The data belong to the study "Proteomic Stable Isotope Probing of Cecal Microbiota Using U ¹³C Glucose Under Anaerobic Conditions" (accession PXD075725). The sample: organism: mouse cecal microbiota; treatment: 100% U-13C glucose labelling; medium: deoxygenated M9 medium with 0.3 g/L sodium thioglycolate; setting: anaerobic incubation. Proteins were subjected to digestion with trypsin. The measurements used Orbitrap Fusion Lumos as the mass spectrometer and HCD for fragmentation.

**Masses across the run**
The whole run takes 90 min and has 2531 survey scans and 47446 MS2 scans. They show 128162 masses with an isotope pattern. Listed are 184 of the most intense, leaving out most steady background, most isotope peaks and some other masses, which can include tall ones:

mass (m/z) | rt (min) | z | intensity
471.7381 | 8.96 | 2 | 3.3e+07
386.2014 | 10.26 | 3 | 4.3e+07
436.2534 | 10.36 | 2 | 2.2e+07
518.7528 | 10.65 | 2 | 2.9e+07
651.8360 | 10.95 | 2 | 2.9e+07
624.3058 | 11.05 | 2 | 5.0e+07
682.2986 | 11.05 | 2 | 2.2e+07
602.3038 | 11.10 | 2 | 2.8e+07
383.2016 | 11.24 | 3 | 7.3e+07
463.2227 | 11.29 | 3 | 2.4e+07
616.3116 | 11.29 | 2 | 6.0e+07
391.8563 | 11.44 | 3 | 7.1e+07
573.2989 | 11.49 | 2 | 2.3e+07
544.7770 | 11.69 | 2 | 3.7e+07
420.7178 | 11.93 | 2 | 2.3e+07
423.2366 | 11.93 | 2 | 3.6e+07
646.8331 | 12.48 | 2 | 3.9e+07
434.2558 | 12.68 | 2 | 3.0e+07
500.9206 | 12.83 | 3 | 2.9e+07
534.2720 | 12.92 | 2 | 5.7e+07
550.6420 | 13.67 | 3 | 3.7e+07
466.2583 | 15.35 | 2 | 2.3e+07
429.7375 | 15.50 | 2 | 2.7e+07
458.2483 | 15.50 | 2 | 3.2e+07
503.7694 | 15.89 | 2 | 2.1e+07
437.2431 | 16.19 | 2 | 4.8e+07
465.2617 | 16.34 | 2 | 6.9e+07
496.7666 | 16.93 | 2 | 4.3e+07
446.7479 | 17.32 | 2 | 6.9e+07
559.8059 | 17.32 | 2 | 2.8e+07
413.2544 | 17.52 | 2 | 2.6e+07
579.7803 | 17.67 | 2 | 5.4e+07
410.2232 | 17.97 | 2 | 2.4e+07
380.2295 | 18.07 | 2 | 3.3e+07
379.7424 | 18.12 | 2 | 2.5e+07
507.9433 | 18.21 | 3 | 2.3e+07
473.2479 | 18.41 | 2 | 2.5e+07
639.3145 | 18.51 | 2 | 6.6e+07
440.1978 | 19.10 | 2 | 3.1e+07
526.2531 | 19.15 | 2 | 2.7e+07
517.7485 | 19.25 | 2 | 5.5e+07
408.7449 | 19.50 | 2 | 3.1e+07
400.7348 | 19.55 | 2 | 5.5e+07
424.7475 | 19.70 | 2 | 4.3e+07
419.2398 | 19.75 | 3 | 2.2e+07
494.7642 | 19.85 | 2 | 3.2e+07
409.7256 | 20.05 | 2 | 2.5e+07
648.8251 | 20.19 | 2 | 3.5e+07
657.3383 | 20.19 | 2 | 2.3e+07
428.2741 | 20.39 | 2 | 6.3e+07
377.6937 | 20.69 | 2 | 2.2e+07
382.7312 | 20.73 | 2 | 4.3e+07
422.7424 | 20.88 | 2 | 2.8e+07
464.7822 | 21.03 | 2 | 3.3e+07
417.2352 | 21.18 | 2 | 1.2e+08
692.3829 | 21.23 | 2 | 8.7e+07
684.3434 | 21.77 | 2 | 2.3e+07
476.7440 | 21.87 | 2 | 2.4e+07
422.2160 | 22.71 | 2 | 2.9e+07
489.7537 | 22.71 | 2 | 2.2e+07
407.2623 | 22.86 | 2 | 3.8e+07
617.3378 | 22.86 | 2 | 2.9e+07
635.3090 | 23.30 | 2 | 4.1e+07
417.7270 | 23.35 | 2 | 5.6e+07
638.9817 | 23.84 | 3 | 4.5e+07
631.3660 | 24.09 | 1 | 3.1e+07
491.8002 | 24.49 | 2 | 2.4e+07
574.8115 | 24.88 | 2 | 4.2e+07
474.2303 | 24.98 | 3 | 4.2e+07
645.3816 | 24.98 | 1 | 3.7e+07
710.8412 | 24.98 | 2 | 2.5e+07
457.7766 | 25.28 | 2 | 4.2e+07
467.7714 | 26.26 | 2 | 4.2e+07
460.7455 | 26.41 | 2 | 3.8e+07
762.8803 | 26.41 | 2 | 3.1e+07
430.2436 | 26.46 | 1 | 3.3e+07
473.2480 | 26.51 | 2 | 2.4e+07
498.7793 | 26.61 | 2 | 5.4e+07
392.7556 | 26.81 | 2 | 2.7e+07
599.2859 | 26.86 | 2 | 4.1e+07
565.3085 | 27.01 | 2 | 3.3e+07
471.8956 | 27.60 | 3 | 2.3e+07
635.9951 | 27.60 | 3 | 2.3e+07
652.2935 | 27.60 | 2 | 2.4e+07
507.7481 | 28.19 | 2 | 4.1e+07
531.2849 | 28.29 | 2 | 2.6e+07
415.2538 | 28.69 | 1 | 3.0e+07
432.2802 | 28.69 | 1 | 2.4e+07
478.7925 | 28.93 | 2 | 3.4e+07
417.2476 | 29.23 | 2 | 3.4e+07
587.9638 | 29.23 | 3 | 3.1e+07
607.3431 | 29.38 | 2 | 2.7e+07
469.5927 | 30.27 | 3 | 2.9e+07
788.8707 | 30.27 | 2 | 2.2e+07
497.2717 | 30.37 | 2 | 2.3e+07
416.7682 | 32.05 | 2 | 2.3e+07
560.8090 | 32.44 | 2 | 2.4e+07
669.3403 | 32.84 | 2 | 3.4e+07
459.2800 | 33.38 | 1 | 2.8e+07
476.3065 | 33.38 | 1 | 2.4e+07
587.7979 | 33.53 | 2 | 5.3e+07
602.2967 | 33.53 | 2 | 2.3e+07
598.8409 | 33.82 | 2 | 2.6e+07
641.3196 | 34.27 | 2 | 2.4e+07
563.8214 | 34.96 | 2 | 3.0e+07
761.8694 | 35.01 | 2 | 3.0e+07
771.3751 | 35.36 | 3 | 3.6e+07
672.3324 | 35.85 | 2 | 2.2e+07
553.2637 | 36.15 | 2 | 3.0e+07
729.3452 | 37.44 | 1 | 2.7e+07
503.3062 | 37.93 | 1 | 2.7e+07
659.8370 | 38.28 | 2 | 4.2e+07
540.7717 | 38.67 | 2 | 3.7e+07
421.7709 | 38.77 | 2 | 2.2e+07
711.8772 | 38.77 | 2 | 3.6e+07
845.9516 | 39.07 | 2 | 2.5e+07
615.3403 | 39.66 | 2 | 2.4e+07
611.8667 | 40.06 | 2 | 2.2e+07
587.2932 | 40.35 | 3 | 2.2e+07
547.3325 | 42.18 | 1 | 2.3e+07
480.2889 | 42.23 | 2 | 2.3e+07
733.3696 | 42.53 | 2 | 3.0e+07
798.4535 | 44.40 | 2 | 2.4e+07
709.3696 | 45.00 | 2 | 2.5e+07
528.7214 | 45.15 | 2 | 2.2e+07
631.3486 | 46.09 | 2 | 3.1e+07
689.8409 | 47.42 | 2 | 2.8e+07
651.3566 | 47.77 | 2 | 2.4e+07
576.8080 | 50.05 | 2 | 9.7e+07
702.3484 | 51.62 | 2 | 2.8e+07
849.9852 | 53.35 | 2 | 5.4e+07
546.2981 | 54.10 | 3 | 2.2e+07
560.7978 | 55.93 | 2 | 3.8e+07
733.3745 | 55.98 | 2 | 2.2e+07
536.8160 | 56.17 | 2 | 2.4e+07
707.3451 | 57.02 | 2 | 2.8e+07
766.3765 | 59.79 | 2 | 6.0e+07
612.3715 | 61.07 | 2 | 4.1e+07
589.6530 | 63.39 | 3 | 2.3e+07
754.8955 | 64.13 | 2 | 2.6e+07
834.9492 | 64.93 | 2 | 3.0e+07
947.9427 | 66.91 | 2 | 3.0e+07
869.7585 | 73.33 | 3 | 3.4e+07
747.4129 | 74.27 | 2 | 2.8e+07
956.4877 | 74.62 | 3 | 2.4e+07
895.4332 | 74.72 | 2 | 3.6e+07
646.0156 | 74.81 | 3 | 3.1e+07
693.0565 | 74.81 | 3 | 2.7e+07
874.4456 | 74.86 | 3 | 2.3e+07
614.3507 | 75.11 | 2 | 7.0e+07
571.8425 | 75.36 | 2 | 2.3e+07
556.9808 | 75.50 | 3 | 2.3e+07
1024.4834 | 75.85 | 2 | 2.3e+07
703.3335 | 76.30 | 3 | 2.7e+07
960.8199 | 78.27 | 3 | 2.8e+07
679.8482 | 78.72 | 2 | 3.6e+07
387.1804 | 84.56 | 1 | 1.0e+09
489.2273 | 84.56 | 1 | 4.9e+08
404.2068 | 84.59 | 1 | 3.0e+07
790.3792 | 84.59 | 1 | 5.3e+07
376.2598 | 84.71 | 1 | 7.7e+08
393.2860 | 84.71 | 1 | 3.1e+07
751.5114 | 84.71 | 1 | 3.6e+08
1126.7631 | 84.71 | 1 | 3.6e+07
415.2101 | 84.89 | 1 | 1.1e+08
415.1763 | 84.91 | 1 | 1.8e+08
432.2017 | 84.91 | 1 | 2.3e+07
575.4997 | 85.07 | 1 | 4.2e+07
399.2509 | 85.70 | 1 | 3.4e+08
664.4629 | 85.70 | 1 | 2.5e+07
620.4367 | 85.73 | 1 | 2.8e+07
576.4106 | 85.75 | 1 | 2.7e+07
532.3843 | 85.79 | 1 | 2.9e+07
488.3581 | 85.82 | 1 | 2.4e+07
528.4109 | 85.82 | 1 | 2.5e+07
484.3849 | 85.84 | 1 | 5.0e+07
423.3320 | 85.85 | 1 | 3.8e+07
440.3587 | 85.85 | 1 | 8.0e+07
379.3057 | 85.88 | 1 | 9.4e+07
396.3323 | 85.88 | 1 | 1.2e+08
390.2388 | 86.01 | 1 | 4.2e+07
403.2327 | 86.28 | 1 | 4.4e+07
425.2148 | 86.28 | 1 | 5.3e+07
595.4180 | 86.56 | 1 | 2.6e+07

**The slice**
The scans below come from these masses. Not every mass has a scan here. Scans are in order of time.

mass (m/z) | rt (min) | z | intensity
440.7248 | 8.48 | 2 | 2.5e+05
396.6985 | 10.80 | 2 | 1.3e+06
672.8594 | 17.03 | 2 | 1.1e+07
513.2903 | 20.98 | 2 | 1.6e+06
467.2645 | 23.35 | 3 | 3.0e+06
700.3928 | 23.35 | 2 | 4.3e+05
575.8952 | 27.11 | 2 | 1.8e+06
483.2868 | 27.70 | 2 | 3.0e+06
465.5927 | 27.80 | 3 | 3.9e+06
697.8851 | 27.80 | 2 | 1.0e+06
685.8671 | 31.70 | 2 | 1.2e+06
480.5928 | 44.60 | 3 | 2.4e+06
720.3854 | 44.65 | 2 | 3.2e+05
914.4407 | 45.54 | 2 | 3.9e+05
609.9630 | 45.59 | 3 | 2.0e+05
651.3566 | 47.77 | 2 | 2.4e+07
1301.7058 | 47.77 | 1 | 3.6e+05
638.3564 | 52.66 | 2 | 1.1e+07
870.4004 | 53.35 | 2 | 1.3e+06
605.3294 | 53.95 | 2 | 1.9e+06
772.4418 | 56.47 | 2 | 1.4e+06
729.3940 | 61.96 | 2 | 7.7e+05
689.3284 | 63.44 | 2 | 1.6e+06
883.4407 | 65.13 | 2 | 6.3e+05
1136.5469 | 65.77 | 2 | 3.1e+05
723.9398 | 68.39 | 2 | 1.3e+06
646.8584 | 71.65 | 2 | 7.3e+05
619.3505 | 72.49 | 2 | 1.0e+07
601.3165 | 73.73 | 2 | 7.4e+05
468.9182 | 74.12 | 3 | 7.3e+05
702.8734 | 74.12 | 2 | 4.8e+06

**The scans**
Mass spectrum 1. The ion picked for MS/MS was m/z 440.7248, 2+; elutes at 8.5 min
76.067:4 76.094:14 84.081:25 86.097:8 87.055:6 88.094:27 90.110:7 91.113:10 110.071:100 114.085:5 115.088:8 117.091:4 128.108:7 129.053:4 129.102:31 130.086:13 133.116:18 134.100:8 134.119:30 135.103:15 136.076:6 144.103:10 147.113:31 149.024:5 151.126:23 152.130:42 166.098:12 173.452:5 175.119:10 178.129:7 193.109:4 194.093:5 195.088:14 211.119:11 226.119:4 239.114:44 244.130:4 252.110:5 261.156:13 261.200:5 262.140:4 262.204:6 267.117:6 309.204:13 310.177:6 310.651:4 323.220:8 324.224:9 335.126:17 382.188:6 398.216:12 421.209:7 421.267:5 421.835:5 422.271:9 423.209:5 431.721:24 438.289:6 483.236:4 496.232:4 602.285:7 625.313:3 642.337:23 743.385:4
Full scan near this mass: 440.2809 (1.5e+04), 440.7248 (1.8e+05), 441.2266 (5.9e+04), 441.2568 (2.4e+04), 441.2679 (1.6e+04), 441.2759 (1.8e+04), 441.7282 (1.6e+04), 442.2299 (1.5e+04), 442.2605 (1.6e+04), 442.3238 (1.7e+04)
Proposed peptide: HTPFHNK
Match confidence: near certain, 98%
Peak identities: 110.071 H immonium | 239.114 b2 | 147.113 y1 | 129.102 y1-H2O | 84.081 K-NH3 immonium | 431.721 precursor-H2O++ | 642.337 y5 | 130.086 y1-NH3 | 261.156 y2 | 398.216 y3 | 211.119 a2 | 602.285 b5-H2O | 382.188 int(PFH) | 87.055 N immonium | 483.236 b4 | 496.232 int(PFHN) | 310.651 b5++ | 244.130 y2-NH3 | 743.385 y6 | 625.313 y5-NH3

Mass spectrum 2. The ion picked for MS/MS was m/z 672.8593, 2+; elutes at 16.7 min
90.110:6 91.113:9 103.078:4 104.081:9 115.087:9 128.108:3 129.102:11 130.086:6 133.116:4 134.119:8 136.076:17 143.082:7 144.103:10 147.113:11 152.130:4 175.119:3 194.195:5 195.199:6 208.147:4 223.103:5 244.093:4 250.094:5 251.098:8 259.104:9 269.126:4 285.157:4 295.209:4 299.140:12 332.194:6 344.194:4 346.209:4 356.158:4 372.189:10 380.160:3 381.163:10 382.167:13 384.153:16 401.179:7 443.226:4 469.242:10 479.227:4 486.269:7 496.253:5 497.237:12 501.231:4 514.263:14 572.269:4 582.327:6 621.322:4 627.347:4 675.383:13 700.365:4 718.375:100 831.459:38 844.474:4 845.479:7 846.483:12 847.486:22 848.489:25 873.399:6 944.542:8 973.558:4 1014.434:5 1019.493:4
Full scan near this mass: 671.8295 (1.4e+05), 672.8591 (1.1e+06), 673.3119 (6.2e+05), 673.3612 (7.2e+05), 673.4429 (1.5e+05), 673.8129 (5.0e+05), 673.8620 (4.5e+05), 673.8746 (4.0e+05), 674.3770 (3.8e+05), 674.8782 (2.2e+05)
Proposed peptide: AASGNIIPSSTGAAK
Match confidence: near certain, 99%
Peak identities: 718.375 y8 | 831.459 y9 | 384.153 b5-NH3 | 514.263 b6 | 497.237 b6-NH3 | 129.102 y1-H2O | 147.113 y1 | 372.189 int(SGNI) | 115.087 a2 | 259.104 int(SGN) | 944.542 y10 | 486.269 a6 | 401.179 b5 | 143.082 b2 | 130.086 y1-NH3 | 496.253 b6-H2O | 621.322 y7 | 269.126 b4-H2O | 627.347 b7 | 285.157 int(GNI) | 700.365 y8-H2O | 346.209 y4 | 501.231 int(PSSTGA)

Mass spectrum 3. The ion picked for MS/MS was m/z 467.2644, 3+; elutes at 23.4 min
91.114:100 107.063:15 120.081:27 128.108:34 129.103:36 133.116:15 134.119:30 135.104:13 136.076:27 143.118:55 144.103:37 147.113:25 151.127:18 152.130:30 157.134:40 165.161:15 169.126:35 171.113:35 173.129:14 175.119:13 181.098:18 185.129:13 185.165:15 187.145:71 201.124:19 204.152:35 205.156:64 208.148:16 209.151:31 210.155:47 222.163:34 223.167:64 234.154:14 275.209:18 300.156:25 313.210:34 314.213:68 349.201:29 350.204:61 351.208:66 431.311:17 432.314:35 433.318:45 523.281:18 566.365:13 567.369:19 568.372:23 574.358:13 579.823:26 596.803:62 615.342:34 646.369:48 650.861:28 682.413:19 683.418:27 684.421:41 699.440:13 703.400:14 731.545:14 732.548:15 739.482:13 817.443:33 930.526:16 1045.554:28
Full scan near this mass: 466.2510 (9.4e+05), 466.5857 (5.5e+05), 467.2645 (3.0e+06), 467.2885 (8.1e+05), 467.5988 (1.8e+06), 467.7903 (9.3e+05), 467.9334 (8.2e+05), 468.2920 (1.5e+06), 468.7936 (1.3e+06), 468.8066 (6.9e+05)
Proposed peptide: VAALDLNEEAVKK
Match confidence: near certain, 99%
Peak identities: 143.118 a2 | 129.103 y1-H2O | 171.113 b2 | 615.342 y11++ | 817.443 y7 | 1045.554 y9 | 650.861 y12++ | 579.823 y10++ | 147.113 y1 | 523.281 y9++ | 275.209 y2 | 930.526 y8 | 703.400 y6 | 574.358 y5

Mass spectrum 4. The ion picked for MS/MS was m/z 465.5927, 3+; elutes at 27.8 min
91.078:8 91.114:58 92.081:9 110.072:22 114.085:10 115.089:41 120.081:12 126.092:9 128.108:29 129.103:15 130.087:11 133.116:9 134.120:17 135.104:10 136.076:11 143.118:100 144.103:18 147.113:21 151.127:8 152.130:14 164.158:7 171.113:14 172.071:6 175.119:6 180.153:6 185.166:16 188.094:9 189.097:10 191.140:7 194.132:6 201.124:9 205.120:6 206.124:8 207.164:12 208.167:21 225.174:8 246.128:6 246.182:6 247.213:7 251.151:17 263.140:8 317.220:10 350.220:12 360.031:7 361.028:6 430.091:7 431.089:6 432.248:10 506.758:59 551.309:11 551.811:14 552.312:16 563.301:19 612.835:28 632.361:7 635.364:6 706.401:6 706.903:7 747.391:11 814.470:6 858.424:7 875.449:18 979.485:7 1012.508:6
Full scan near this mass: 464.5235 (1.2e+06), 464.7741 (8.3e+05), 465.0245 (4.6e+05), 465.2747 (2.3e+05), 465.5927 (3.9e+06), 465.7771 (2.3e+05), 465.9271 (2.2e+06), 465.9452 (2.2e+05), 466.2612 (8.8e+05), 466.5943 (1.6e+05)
Proposed peptide: GLVLHQDSIDAVK
Match confidence: near certain, 99%
Peak identities: 143.118 a2 | 506.758 y9++ | 612.835 y11++ | 110.072 H immonium | 147.113 y1 | 563.301 y10++ | 875.449 y8 | 129.103 y1-H2O | 171.113 b2 | 350.220 int(VLH) | 130.087 y1-NH3 | 747.391 y7 | 432.248 y4 | 317.220 y3 | 858.424 y8-NH3 | 632.361 y6 | 1012.508 y9 | 246.182 y2

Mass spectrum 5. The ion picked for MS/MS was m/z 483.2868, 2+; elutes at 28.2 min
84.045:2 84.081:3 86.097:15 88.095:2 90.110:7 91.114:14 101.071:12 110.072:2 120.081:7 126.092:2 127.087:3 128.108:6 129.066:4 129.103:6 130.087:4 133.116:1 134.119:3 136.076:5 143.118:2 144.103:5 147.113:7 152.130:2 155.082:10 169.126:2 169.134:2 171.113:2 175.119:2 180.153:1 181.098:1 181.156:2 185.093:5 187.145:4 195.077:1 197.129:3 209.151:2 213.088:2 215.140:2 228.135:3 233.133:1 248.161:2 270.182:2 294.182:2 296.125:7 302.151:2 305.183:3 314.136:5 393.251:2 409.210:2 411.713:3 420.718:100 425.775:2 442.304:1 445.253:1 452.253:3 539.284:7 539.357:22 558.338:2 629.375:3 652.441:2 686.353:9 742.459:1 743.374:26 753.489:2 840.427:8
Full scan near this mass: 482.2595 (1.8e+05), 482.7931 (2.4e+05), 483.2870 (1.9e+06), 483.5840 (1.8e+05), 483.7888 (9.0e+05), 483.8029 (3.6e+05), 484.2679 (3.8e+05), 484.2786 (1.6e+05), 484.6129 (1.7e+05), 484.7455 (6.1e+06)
Proposed peptide: DPTIPPVVK
Match confidence: near certain, 99%
Peak identities: 539.357 y5 | 86.097 L/I immonium | 147.113 y1 | 296.125 b3-H2O | 129.103 y1-H2O | 185.093 a2 | 314.136 b3 | 130.087 y1-NH3 | 84.081 K-NH3 immonium | 213.088 b2 | 270.182 y5++ | 652.441 y6 | 753.489 y7 | 393.251 int(PPVV) | 294.182 int(PPV) | 409.210 b4-H2O | 425.775 y8++ | 195.077 b2-H2O | 442.304 y4

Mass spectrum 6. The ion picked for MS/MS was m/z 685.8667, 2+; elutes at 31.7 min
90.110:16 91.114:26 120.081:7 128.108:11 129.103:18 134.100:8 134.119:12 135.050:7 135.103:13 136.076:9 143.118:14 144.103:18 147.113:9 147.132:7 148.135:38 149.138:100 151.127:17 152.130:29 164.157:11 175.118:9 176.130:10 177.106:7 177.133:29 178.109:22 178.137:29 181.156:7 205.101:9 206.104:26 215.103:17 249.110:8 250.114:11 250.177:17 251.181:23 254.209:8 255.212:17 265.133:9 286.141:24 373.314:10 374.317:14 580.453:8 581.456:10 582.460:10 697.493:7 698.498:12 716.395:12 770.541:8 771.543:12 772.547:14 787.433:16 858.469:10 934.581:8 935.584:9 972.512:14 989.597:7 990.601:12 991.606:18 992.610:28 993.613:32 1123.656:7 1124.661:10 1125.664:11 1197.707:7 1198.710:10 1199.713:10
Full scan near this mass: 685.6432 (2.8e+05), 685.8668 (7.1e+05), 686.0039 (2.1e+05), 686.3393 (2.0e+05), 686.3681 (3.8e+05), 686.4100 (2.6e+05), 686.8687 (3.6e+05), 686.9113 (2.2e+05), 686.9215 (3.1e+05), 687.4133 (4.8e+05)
Proposed peptide: VDALNAAGDNAVIK
Match confidence: very likely, 90%
Peak identities: 286.141 b3 | 129.103 y1-H2O | 215.103 b2 | 787.433 y8 | 972.512 y10 | 716.395 y7 | 858.469 y9 | 147.113 y1

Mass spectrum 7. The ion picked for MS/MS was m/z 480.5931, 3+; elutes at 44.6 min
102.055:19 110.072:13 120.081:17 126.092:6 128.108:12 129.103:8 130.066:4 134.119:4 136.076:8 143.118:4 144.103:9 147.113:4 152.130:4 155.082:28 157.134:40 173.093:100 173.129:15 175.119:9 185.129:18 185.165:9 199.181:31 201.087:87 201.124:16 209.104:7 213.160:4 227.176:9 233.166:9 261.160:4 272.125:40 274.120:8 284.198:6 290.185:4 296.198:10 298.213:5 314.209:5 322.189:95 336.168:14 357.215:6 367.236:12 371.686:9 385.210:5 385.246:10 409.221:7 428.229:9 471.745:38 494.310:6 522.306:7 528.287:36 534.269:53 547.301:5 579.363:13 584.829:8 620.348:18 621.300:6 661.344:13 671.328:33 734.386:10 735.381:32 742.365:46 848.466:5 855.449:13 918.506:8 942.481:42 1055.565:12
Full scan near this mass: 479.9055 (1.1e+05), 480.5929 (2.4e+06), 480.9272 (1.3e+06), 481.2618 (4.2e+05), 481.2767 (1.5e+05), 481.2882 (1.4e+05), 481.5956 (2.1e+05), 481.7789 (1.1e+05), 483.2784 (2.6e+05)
Proposed peptide: AEAIISIAHPDFR
Match confidence: near certain, 99%
Peak identities: 173.093 a2 | 322.189 y2 | 201.087 b2 | 534.269 y4 | 742.365 y6 | 942.481 y8 | 157.134 int(AI-CO) | 272.125 b3 | 471.745 y8++ | 528.287 y9++ | 671.328 y5 | 199.181 int(II-CO) | 102.055 E immonium | 185.129 int(AI) | 620.348 y11++ | 120.081 F immonium | 201.124 int(IS) | 173.129 int(IS-CO) | 336.168 y5++ | 855.449 y7 | 110.072 H immonium | 1055.565 y9 | 385.246 int(AIIS) | 296.198 int(IIS-H2O) | 371.686 y6++ | 175.119 y1 | 428.229 y7++ | 227.176 int(II) | 584.829 y10++ | 209.104 int(AH) | 409.221 int(SIAH) | 357.215 a4 | 298.213 int(AII) | 314.209 int(IIS) | 385.210 b4

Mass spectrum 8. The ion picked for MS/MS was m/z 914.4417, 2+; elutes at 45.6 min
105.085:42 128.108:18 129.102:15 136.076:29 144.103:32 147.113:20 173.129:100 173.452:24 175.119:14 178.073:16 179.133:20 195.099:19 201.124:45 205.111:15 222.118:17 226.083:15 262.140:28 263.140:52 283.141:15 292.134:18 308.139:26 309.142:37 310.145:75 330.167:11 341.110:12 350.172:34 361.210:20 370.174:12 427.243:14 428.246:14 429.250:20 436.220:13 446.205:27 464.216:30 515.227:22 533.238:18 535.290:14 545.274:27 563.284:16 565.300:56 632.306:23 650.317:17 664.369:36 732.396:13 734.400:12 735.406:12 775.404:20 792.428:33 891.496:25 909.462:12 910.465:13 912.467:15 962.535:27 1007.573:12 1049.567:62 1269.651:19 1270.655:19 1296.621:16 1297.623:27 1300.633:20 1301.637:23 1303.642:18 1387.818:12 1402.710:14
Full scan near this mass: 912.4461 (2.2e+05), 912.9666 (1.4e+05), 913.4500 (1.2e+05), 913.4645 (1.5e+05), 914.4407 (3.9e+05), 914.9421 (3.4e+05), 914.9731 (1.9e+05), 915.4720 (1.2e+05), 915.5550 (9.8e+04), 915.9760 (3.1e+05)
Proposed peptide: TVENDGYSAVQVGFVDK
Match confidence: near certain, 99%
Peak identities: 173.129 a2 | 1049.567 y10 | 565.300 y5 | 201.124 b2 | 664.369 y6 | 792.428 y7 | 136.076 Y immonium | 262.140 y2 | 962.535 y9 | 891.496 y8 | 775.404 y7-NH3 | 147.113 y1 | 361.210 y3 | 1270.655 y12 13C | 1269.651 y12 | 129.102 y1-H2O | 330.167 b3

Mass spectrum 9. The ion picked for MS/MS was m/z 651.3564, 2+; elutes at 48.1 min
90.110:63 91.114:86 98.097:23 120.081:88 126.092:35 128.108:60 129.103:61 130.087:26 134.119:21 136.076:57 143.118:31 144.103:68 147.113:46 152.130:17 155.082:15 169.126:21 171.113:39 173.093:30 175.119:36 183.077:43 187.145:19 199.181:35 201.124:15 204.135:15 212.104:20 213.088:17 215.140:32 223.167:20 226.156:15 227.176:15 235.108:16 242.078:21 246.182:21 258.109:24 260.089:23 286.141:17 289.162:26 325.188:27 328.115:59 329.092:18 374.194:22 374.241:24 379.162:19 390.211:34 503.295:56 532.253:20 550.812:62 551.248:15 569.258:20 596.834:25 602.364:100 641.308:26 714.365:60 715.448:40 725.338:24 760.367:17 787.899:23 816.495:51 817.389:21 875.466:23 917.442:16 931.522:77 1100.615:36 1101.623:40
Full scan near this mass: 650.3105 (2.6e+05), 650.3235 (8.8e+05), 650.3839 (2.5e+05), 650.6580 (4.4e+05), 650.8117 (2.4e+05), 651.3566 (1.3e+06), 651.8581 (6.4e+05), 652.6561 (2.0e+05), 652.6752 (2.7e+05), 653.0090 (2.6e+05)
Proposed peptide: EAGLDTIVLTGGR
Match confidence: near certain, 99%
Peak identities: 602.364 y6 | 931.522 y9 | 503.295 y5 | 816.495 y8 | 183.077 b2-H2O | 715.448 y7 | 1101.623 y11 | 175.119 y1 | 390.211 y4 | 173.093 a2 | 289.162 y3 | 258.109 b3 | 569.258 b6-H2O | 286.141 int(GLD)

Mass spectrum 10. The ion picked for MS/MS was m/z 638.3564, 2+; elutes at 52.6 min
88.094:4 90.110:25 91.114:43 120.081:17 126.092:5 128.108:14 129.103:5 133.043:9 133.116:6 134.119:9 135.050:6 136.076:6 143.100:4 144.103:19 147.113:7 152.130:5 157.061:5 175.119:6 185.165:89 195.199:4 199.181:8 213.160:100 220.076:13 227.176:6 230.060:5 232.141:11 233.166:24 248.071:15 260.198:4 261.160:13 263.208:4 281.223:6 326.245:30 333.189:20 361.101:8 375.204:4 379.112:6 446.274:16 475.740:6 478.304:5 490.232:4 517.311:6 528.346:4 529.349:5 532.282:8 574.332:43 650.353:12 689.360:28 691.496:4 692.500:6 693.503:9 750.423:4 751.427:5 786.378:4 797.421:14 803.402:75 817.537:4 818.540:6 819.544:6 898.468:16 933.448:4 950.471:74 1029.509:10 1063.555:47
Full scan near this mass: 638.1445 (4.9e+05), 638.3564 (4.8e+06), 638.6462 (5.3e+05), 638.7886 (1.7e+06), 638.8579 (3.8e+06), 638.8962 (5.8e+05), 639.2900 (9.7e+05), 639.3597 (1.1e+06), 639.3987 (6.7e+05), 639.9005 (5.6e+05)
Proposed peptide: VLLFNDGAITGR
Match confidence: near certain, 99%
Peak identities: 213.160 b2 | 185.165 a2 | 803.402 y8 | 950.471 y9 | 1063.555 y10 | 574.332 y6 | 326.245 b3 | 689.360 y7 | 233.166 int(LF-CO) | 333.189 y3 | 120.081 F immonium | 446.274 y4 | 261.160 int(LF) | 232.141 y2 | 532.282 y10++ | 199.181 int(LL-CO) | 227.176 int(LL) | 475.740 y9++ | 175.119 y1 | 517.311 y5 | 786.378 y8-NH3 | 490.232 int(LFND) | 375.204 int(LFN) | 933.448 y9-NH3

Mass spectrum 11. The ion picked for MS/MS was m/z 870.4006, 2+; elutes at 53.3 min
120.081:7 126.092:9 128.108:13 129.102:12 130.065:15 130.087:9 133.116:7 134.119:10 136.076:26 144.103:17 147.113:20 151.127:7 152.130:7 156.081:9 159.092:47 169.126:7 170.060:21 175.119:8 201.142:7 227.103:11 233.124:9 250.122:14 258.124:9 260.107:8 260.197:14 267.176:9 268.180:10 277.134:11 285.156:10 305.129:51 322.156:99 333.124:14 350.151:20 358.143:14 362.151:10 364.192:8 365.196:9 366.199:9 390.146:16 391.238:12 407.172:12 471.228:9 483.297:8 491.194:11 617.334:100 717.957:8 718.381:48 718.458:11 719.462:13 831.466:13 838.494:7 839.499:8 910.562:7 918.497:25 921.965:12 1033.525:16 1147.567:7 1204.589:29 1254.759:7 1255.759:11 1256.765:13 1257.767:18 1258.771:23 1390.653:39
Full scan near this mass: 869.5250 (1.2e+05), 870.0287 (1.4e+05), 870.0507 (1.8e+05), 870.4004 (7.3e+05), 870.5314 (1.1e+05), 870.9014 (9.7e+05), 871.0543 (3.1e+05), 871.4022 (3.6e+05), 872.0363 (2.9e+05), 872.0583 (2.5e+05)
Proposed peptide: WYGEGNDSITPQ(deam)MIK
Match confidence: near certain, 98%
Peak identities: 617.334 y5 | 322.156 a2 | 718.381 y6 | 159.092 W immonium | 1390.653 y13 | 1204.589 y11 | 136.076 Y immonium | 918.497 y8 | 147.113 y1 | 350.151 b2 | 1033.525 y9 | 358.143 int(PQ(deam)M) | 260.197 y2 | 831.466 y7 | 391.238 y3 | 129.102 y1-H2O | 407.172 b3 | 227.103 int(PQ(deam)) | 130.087 y1-NH3 | 471.228 int(PQ(deam)MI) | 1147.567 y10

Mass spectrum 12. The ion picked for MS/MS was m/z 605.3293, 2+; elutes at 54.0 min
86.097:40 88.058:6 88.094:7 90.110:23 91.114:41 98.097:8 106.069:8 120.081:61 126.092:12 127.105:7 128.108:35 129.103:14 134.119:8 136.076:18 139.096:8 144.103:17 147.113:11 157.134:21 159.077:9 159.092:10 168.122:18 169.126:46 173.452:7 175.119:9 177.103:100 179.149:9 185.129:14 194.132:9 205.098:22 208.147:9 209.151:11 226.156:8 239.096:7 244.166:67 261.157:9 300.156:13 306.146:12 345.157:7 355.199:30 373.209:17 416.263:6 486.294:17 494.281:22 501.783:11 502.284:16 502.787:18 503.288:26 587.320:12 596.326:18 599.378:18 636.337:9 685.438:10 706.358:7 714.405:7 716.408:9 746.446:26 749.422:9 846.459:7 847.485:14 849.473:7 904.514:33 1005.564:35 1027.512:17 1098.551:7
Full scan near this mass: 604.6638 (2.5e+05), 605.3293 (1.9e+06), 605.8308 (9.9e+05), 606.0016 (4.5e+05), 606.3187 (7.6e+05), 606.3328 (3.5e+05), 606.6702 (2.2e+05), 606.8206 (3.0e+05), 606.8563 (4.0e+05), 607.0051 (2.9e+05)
Proposed peptide: GFTGTFLIEPK
Match confidence: near certain, 99%
Peak identities: 177.103 a2 | 244.166 y2 | 120.081 F immonium | 86.097 L/I immonium | 1005.564 y9 | 904.514 y8 | 355.199 y3-H2O | 746.446 y6 | 503.288 y9++ | 205.098 b2 | 494.281 y9-H2O++ | 596.326 precursor-H2O++ | 599.378 y5 | 373.209 y3 | 486.294 y4 | 129.103 y1-H2O | 306.146 b3 | 147.113 y1 | 159.077 int(TG) | 226.156 y2-H2O | 345.157 b4-H2O | 706.358 b7-H2O

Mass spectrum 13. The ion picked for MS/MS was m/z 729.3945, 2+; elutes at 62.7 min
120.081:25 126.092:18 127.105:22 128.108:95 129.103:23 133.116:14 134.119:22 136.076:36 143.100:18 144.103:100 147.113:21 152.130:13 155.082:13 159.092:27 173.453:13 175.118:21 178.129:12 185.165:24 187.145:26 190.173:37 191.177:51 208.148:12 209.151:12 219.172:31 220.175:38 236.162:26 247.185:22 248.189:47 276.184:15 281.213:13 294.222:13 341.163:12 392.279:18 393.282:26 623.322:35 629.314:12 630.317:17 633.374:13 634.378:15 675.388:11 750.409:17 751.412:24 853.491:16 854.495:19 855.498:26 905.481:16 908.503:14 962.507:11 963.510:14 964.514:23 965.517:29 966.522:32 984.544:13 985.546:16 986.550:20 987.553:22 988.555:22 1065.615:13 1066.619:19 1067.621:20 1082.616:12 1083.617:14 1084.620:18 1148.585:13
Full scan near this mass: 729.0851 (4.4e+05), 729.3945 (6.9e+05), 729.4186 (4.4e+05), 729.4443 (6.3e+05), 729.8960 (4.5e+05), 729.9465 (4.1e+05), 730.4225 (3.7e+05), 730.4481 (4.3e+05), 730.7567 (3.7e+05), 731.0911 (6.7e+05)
Proposed peptide: VIPGWTEGVQLMK
Match confidence: very likely, 90%
Peak identities: 623.322 y11++ | 159.092 W immonium | 185.165 a2 | 129.103 y1-H2O | 147.113 y1 | 905.481 y8 | 1148.585 y10 | 675.388 y6

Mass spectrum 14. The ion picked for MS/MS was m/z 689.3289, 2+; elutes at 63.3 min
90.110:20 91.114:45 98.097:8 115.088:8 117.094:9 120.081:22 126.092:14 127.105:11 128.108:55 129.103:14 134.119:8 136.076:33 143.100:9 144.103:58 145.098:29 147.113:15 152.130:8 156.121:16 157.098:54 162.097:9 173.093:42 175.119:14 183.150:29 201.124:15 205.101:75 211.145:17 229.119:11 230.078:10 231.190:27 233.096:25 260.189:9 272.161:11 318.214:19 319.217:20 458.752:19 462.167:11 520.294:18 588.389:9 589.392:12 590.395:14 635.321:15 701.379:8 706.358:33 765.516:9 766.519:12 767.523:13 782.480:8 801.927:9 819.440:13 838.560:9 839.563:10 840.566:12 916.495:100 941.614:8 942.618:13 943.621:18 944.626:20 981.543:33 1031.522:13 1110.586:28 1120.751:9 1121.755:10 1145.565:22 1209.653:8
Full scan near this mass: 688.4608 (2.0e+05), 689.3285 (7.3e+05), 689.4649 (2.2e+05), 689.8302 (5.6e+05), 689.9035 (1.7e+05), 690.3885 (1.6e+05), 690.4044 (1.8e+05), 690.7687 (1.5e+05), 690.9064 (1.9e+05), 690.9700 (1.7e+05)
Proposed peptide: TMNDPIADMLTR
Match confidence: near certain, 99%
Peak identities: 916.495 y8 | 205.101 a2 | 706.358 y6 | 233.096 b2 | 1145.565 y10 | 458.752 y8++ | 520.294 y4 | 635.321 y5 | 175.119 y1 | 1031.522 y9 | 819.440 y7 | 462.167 b4

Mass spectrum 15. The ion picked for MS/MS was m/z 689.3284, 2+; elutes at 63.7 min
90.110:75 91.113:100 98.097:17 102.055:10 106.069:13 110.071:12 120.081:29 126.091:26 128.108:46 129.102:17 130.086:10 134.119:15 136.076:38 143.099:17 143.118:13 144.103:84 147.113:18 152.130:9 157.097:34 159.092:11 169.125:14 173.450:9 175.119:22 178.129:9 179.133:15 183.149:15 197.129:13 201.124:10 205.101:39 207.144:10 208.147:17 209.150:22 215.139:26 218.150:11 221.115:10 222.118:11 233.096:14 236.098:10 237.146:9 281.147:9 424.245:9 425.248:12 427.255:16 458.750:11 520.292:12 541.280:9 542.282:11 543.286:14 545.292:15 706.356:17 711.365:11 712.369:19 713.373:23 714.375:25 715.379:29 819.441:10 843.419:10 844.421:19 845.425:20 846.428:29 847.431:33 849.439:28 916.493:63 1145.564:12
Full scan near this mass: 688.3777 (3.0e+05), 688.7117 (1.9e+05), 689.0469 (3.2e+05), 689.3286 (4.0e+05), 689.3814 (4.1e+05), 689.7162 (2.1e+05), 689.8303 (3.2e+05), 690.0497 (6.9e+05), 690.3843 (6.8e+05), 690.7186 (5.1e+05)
The same precursor as scan 14 and at about the same time. Shared peaks include scan 14's b2, y1, y4, y6, y7, y8, y8++ and y10.
Proposed peptide: TMNDPIADMLTR
Match confidence: very likely, 90%
Peak identities: 916.493 y8 | 205.101 a2 | 175.119 y1 | 706.356 y6 | 233.096 b2 | 1145.564 y10 | 520.292 y4 | 458.750 y8++ | 819.441 y7

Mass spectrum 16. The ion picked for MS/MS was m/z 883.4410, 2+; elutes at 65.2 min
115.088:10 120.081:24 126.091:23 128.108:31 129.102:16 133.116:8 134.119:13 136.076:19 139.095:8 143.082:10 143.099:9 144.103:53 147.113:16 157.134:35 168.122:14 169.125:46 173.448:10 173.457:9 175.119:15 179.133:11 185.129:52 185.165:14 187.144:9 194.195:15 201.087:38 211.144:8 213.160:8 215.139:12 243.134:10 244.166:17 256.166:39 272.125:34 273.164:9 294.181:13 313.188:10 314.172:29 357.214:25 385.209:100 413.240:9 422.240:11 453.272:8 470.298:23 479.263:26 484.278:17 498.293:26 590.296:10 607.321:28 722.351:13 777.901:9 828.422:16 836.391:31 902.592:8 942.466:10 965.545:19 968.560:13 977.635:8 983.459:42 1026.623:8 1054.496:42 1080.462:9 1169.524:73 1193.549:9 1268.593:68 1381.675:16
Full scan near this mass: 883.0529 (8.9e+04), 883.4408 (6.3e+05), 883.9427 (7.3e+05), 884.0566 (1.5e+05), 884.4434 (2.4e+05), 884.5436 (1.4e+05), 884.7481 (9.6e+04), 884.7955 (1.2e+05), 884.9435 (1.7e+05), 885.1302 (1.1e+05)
Proposed peptide: LAAEIVDAFNDQGGAFK
Match confidence: near certain, 99%
Peak identities: 385.209 b4 | 1169.524 y11 | 1268.593 y12 | 185.129 b2 | 1054.496 y10 | 983.459 y9 | 256.166 b3 | 201.087 int(AE) | 157.134 a2 | 272.125 int(AAE) | 836.391 y8 | 314.172 int(AEI) | 607.321 y6 | 498.293 b5 | 479.263 y5 | 357.214 a4 | 120.081 F immonium | 470.298 a5 | 1381.675 y13 | 147.113 y1 | 129.102 y1-H2O | 185.165 int(IV-CO) | 294.181 y2 | 722.351 y7 | 215.139 int(EI-CO) | 422.240 y4 | 143.082 int(AA) | 243.134 int(EI) | 115.088 int(AA-CO) | 590.296 y6-NH3 | 413.240 int(AEIV) | 213.160 int(IV)

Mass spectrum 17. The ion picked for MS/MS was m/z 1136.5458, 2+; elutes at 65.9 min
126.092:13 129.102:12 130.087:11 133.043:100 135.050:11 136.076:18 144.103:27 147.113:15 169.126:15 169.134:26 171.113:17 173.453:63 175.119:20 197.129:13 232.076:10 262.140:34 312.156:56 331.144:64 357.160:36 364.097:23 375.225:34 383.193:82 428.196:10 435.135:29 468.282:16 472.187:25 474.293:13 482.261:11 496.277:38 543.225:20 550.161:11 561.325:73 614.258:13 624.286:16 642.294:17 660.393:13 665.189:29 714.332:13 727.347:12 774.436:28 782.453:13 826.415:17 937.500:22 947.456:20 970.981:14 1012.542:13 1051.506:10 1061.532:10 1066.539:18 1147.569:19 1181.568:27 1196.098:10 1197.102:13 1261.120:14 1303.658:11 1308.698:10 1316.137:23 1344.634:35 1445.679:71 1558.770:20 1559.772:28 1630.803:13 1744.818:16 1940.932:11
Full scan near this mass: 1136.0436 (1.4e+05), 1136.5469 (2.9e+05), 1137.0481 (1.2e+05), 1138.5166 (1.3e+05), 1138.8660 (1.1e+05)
Proposed peptide: VAC(cam)PVDAITYDEYNVSVIDK picked at isotope +1
Match confidence: near certain, 99%
Peak identities: 133.043 C(cam) immonium | 383.193 int(PVDA) | 561.325 y5 | 1445.679 y12 | 331.144 b3 | 312.156 int(PVD) | 496.277 int(PVDAI) | 357.160 int(C(cam)PV) | 1344.634 y11 | 375.225 y3 | 262.140 y2 | 1559.772 y13 13C | 774.436 y7 | 1181.568 y10 | 169.134 int(PV-CO) | 472.187 int(C(cam)PVD) | 937.500 y8 | 1558.770 y13 | 1066.539 y9 | 136.076 Y immonium | 826.415 b8 | 171.113 b2 | 642.294 b6 | 1744.818 y15 | 624.286 b6-H2O | 147.113 y1 | 970.981 y17++ | 474.293 y4 | 660.393 y6 | 714.332 y12-H2O++ | 197.129 int(PV) | 129.102 y1-H2O | 130.087 y1-NH3 | 428.196 b4 | 232.076 int(AC(cam))

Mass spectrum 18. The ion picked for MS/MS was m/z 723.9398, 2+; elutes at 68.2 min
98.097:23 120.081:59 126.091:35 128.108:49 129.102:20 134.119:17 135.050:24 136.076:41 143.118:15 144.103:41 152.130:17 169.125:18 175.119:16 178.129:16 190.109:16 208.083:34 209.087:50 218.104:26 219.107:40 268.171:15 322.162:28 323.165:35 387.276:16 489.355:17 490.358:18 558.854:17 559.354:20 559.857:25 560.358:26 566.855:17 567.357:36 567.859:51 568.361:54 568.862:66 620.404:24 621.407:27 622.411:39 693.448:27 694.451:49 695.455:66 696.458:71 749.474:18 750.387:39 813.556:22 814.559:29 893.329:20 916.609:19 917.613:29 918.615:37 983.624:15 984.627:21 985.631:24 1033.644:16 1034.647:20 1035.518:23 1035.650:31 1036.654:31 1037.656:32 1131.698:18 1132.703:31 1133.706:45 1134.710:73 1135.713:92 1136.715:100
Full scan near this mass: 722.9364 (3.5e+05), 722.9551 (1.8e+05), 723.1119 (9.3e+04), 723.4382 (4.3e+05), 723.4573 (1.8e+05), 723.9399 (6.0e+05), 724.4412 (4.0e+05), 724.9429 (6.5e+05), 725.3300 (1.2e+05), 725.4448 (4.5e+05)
Proposed peptide: unknown

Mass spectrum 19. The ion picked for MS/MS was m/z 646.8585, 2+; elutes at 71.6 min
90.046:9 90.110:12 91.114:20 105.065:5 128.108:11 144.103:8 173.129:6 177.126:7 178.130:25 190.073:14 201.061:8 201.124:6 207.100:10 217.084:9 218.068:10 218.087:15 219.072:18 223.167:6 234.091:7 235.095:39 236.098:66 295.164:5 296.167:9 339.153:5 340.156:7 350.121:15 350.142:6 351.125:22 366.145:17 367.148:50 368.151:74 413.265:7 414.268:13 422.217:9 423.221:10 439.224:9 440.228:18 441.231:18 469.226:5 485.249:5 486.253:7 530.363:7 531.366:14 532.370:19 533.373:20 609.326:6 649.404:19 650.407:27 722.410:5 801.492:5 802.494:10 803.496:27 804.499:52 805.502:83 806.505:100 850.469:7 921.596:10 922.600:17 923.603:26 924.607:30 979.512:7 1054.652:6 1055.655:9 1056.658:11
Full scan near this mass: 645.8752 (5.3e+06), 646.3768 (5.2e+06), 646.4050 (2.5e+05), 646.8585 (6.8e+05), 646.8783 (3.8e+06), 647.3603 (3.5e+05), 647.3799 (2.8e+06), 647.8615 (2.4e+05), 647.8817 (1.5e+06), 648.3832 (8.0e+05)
Proposed peptide: LSLEQIVEYAK
Match confidence: very likely, 90%
Peak identities: 850.469 y7 | 979.512 y8 | 201.124 b2 | 173.129 a2 | 609.326 y5 | 722.410 y6

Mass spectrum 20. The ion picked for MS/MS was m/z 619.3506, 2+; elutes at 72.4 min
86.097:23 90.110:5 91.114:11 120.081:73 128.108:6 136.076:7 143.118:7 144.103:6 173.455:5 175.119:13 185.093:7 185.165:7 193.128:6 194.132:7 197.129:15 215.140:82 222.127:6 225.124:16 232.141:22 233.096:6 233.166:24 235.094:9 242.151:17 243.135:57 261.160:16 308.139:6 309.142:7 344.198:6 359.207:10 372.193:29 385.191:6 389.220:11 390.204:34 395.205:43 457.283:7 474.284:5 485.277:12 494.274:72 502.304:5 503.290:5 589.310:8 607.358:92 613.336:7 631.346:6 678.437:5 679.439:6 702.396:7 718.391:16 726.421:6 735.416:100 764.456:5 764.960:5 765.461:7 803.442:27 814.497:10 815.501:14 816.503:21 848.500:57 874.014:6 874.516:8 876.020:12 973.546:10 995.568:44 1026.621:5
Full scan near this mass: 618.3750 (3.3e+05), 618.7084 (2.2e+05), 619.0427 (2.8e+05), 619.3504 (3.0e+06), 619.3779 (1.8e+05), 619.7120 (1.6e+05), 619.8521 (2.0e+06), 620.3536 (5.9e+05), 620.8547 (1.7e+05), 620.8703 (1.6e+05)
Proposed peptide: ELFLQIVYGR
Match confidence: near certain, 99%
Peak identities: 735.416 y6 | 607.358 y5 | 215.140 a2 | 120.081 F immonium | 494.274 y4 | 848.500 y7 | 243.135 b2 | 995.568 y8 | 395.205 y3 | 390.204 b3 | 372.193 b3-H2O | 233.166 int(LF-CO) | 86.097 L/I immonium | 232.141 y2 | 242.151 int(LQ) | 225.124 b2-H2O | 718.391 y6-NH3 | 261.160 int(LF) | 175.119 y1 | 485.277 b4-H2O | 389.220 int(FLQ) | 136.076 Y immonium | 613.336 b5-H2O | 631.346 b5 | 726.421 b6-H2O | 502.304 int(LFLQ) | 503.290 b4

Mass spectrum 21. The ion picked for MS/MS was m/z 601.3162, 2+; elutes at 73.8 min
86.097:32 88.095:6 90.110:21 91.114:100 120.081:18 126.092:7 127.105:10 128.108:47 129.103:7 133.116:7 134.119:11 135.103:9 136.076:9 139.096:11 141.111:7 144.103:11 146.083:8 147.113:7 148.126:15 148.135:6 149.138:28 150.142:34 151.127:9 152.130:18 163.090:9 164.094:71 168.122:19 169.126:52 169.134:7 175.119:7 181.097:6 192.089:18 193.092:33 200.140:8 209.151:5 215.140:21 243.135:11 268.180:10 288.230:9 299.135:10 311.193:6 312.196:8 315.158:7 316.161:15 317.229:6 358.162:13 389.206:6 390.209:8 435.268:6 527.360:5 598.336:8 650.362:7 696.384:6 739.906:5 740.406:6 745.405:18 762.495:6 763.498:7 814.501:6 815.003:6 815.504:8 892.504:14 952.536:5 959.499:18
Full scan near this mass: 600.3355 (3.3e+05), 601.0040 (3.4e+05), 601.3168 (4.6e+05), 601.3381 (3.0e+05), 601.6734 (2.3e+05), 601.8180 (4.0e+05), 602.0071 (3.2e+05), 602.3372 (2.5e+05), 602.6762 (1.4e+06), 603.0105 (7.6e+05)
Proposed peptide: LEDVFFYLR
Match confidence: likely, 75%
Peak identities: 86.097 L/I immonium | 215.140 a2 | 120.081 F immonium | 959.499 y7 | 745.405 y5 | 358.162 b3 | 243.135 b2 | 136.076 Y immonium | 598.336 y4 | 175.119 y1

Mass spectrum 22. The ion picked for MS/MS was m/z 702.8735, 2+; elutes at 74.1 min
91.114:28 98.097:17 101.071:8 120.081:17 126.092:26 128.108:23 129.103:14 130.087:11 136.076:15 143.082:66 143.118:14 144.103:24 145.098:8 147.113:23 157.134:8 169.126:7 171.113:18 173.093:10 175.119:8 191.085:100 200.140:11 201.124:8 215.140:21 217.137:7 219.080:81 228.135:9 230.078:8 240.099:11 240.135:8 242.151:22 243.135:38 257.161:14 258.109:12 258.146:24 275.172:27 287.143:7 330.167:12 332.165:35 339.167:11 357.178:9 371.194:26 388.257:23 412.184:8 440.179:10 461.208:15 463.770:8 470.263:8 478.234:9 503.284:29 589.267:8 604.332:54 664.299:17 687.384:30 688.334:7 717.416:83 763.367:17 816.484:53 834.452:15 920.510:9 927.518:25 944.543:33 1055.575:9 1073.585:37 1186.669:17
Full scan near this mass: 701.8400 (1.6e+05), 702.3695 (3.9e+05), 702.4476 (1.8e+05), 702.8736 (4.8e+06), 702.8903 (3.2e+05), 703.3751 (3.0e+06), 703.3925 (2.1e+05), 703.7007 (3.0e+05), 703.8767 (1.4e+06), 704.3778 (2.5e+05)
Proposed peptide: SMLEQVLTDIQK
Match confidence: near certain, 99%
Peak identities: 191.085 a2 | 717.416 y6 | 219.080 b2 | 604.332 y5 | 816.484 y7 | 243.135 int(LE) | 1073.585 y9 | 332.165 b3 | 944.543 y8 | 503.284 y4 | 275.172 y2 | 371.194 int(LEQ) | 927.518 y8-NH3 | 258.146 y2-NH3 | 147.113 y1 | 388.257 y3 | 242.151 int(IQ) | 215.140 int(LT) | 1186.669 y10 | 461.208 b4 | 129.103 y1-H2O | 257.161 y2-H2O | 330.167 int(LTD) | 258.109 int(EQ) | 130.087 y1-NH3 | 240.099 int(EQ-H2O) | 339.167 int(EQV-H2O) | 200.140 int(QV-CO) | 228.135 int(QV) | 1055.575 y9-H2O | 357.178 int(EQV) | 589.267 b5 | 463.770 y8-H2O++ | 470.263 int(LEQV) | 101.071 Q immonium | 688.334 b6

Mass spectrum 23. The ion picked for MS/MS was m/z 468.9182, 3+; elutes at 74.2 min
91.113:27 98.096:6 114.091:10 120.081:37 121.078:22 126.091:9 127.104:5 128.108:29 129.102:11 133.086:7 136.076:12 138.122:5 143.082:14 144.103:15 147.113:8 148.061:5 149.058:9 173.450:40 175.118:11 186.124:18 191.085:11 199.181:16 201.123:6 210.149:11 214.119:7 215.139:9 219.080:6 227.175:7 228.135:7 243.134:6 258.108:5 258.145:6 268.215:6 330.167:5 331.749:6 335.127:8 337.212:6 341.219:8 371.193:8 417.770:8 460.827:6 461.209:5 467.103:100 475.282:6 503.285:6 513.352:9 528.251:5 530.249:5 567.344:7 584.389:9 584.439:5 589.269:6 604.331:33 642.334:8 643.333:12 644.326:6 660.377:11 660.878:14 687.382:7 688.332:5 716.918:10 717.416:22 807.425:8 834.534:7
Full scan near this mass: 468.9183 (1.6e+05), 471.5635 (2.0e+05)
The same neutral mass as scan 22, at another charge and at about the same time. Recurring here: that scan's b2, b4, b5, b6, y1, y4, y5 and y6.
Proposed peptide: SMLEQVLTDIQK
Match confidence: very likely, 90%
Peak identities: 604.331 y5 | 717.416 y6 | 191.085 a2 | 129.102 y1-H2O | 147.113 y1 | 219.080 b2 | 258.145 y2-NH3 | 503.285 y4 | 589.269 b5 | 461.209 b4 | 688.332 b6

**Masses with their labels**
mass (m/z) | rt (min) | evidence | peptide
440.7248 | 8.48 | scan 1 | HTPFHNK
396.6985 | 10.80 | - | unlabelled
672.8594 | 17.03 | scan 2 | AASGNIIPSSTGAAK
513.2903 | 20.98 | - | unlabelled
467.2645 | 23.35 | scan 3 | VAALDLNEEAVKK
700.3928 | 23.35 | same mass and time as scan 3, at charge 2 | VAALDLNEEAVKK
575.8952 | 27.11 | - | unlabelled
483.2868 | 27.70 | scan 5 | DPTIPPVVK
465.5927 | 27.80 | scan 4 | GLVLHQDSIDAVK
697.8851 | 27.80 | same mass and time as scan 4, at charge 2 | GLVLHQDSIDAVK
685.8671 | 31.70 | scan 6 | VDALNAAGDNAVIK
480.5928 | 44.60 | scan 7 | AEAIISIAHPDFR
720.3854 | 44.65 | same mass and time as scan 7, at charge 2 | AEAIISIAHPDFR
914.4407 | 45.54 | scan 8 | TVENDGYSAVQVGFVDK
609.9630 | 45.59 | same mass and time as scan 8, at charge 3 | TVENDGYSAVQVGFVDK
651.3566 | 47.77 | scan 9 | EAGLDTIVLTGGR
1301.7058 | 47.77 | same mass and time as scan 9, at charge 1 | EAGLDTIVLTGGR
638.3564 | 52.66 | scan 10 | VLLFNDGAITGR
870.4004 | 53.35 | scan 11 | WYGEGNDSITPQ(deam)MIK
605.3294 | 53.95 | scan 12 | GFTGTFLIEPK
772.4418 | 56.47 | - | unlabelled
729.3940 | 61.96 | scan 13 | VIPGWTEGVQLMK
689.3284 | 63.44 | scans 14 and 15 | TMNDPIADMLTR
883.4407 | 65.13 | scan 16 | LAAEIVDAFNDQGGAFK
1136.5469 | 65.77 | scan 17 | VAC(cam)PVDAITYDEYNVSVIDK picked at isotope +1
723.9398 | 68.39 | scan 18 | unlabelled
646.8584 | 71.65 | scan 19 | LSLEQIVEYAK
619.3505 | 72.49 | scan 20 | ELFLQIVYGR
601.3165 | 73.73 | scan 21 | LEDVFFYLR (uncertain)
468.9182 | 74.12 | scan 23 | SMLEQVLTDIQK
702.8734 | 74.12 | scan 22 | SMLEQVLTDIQK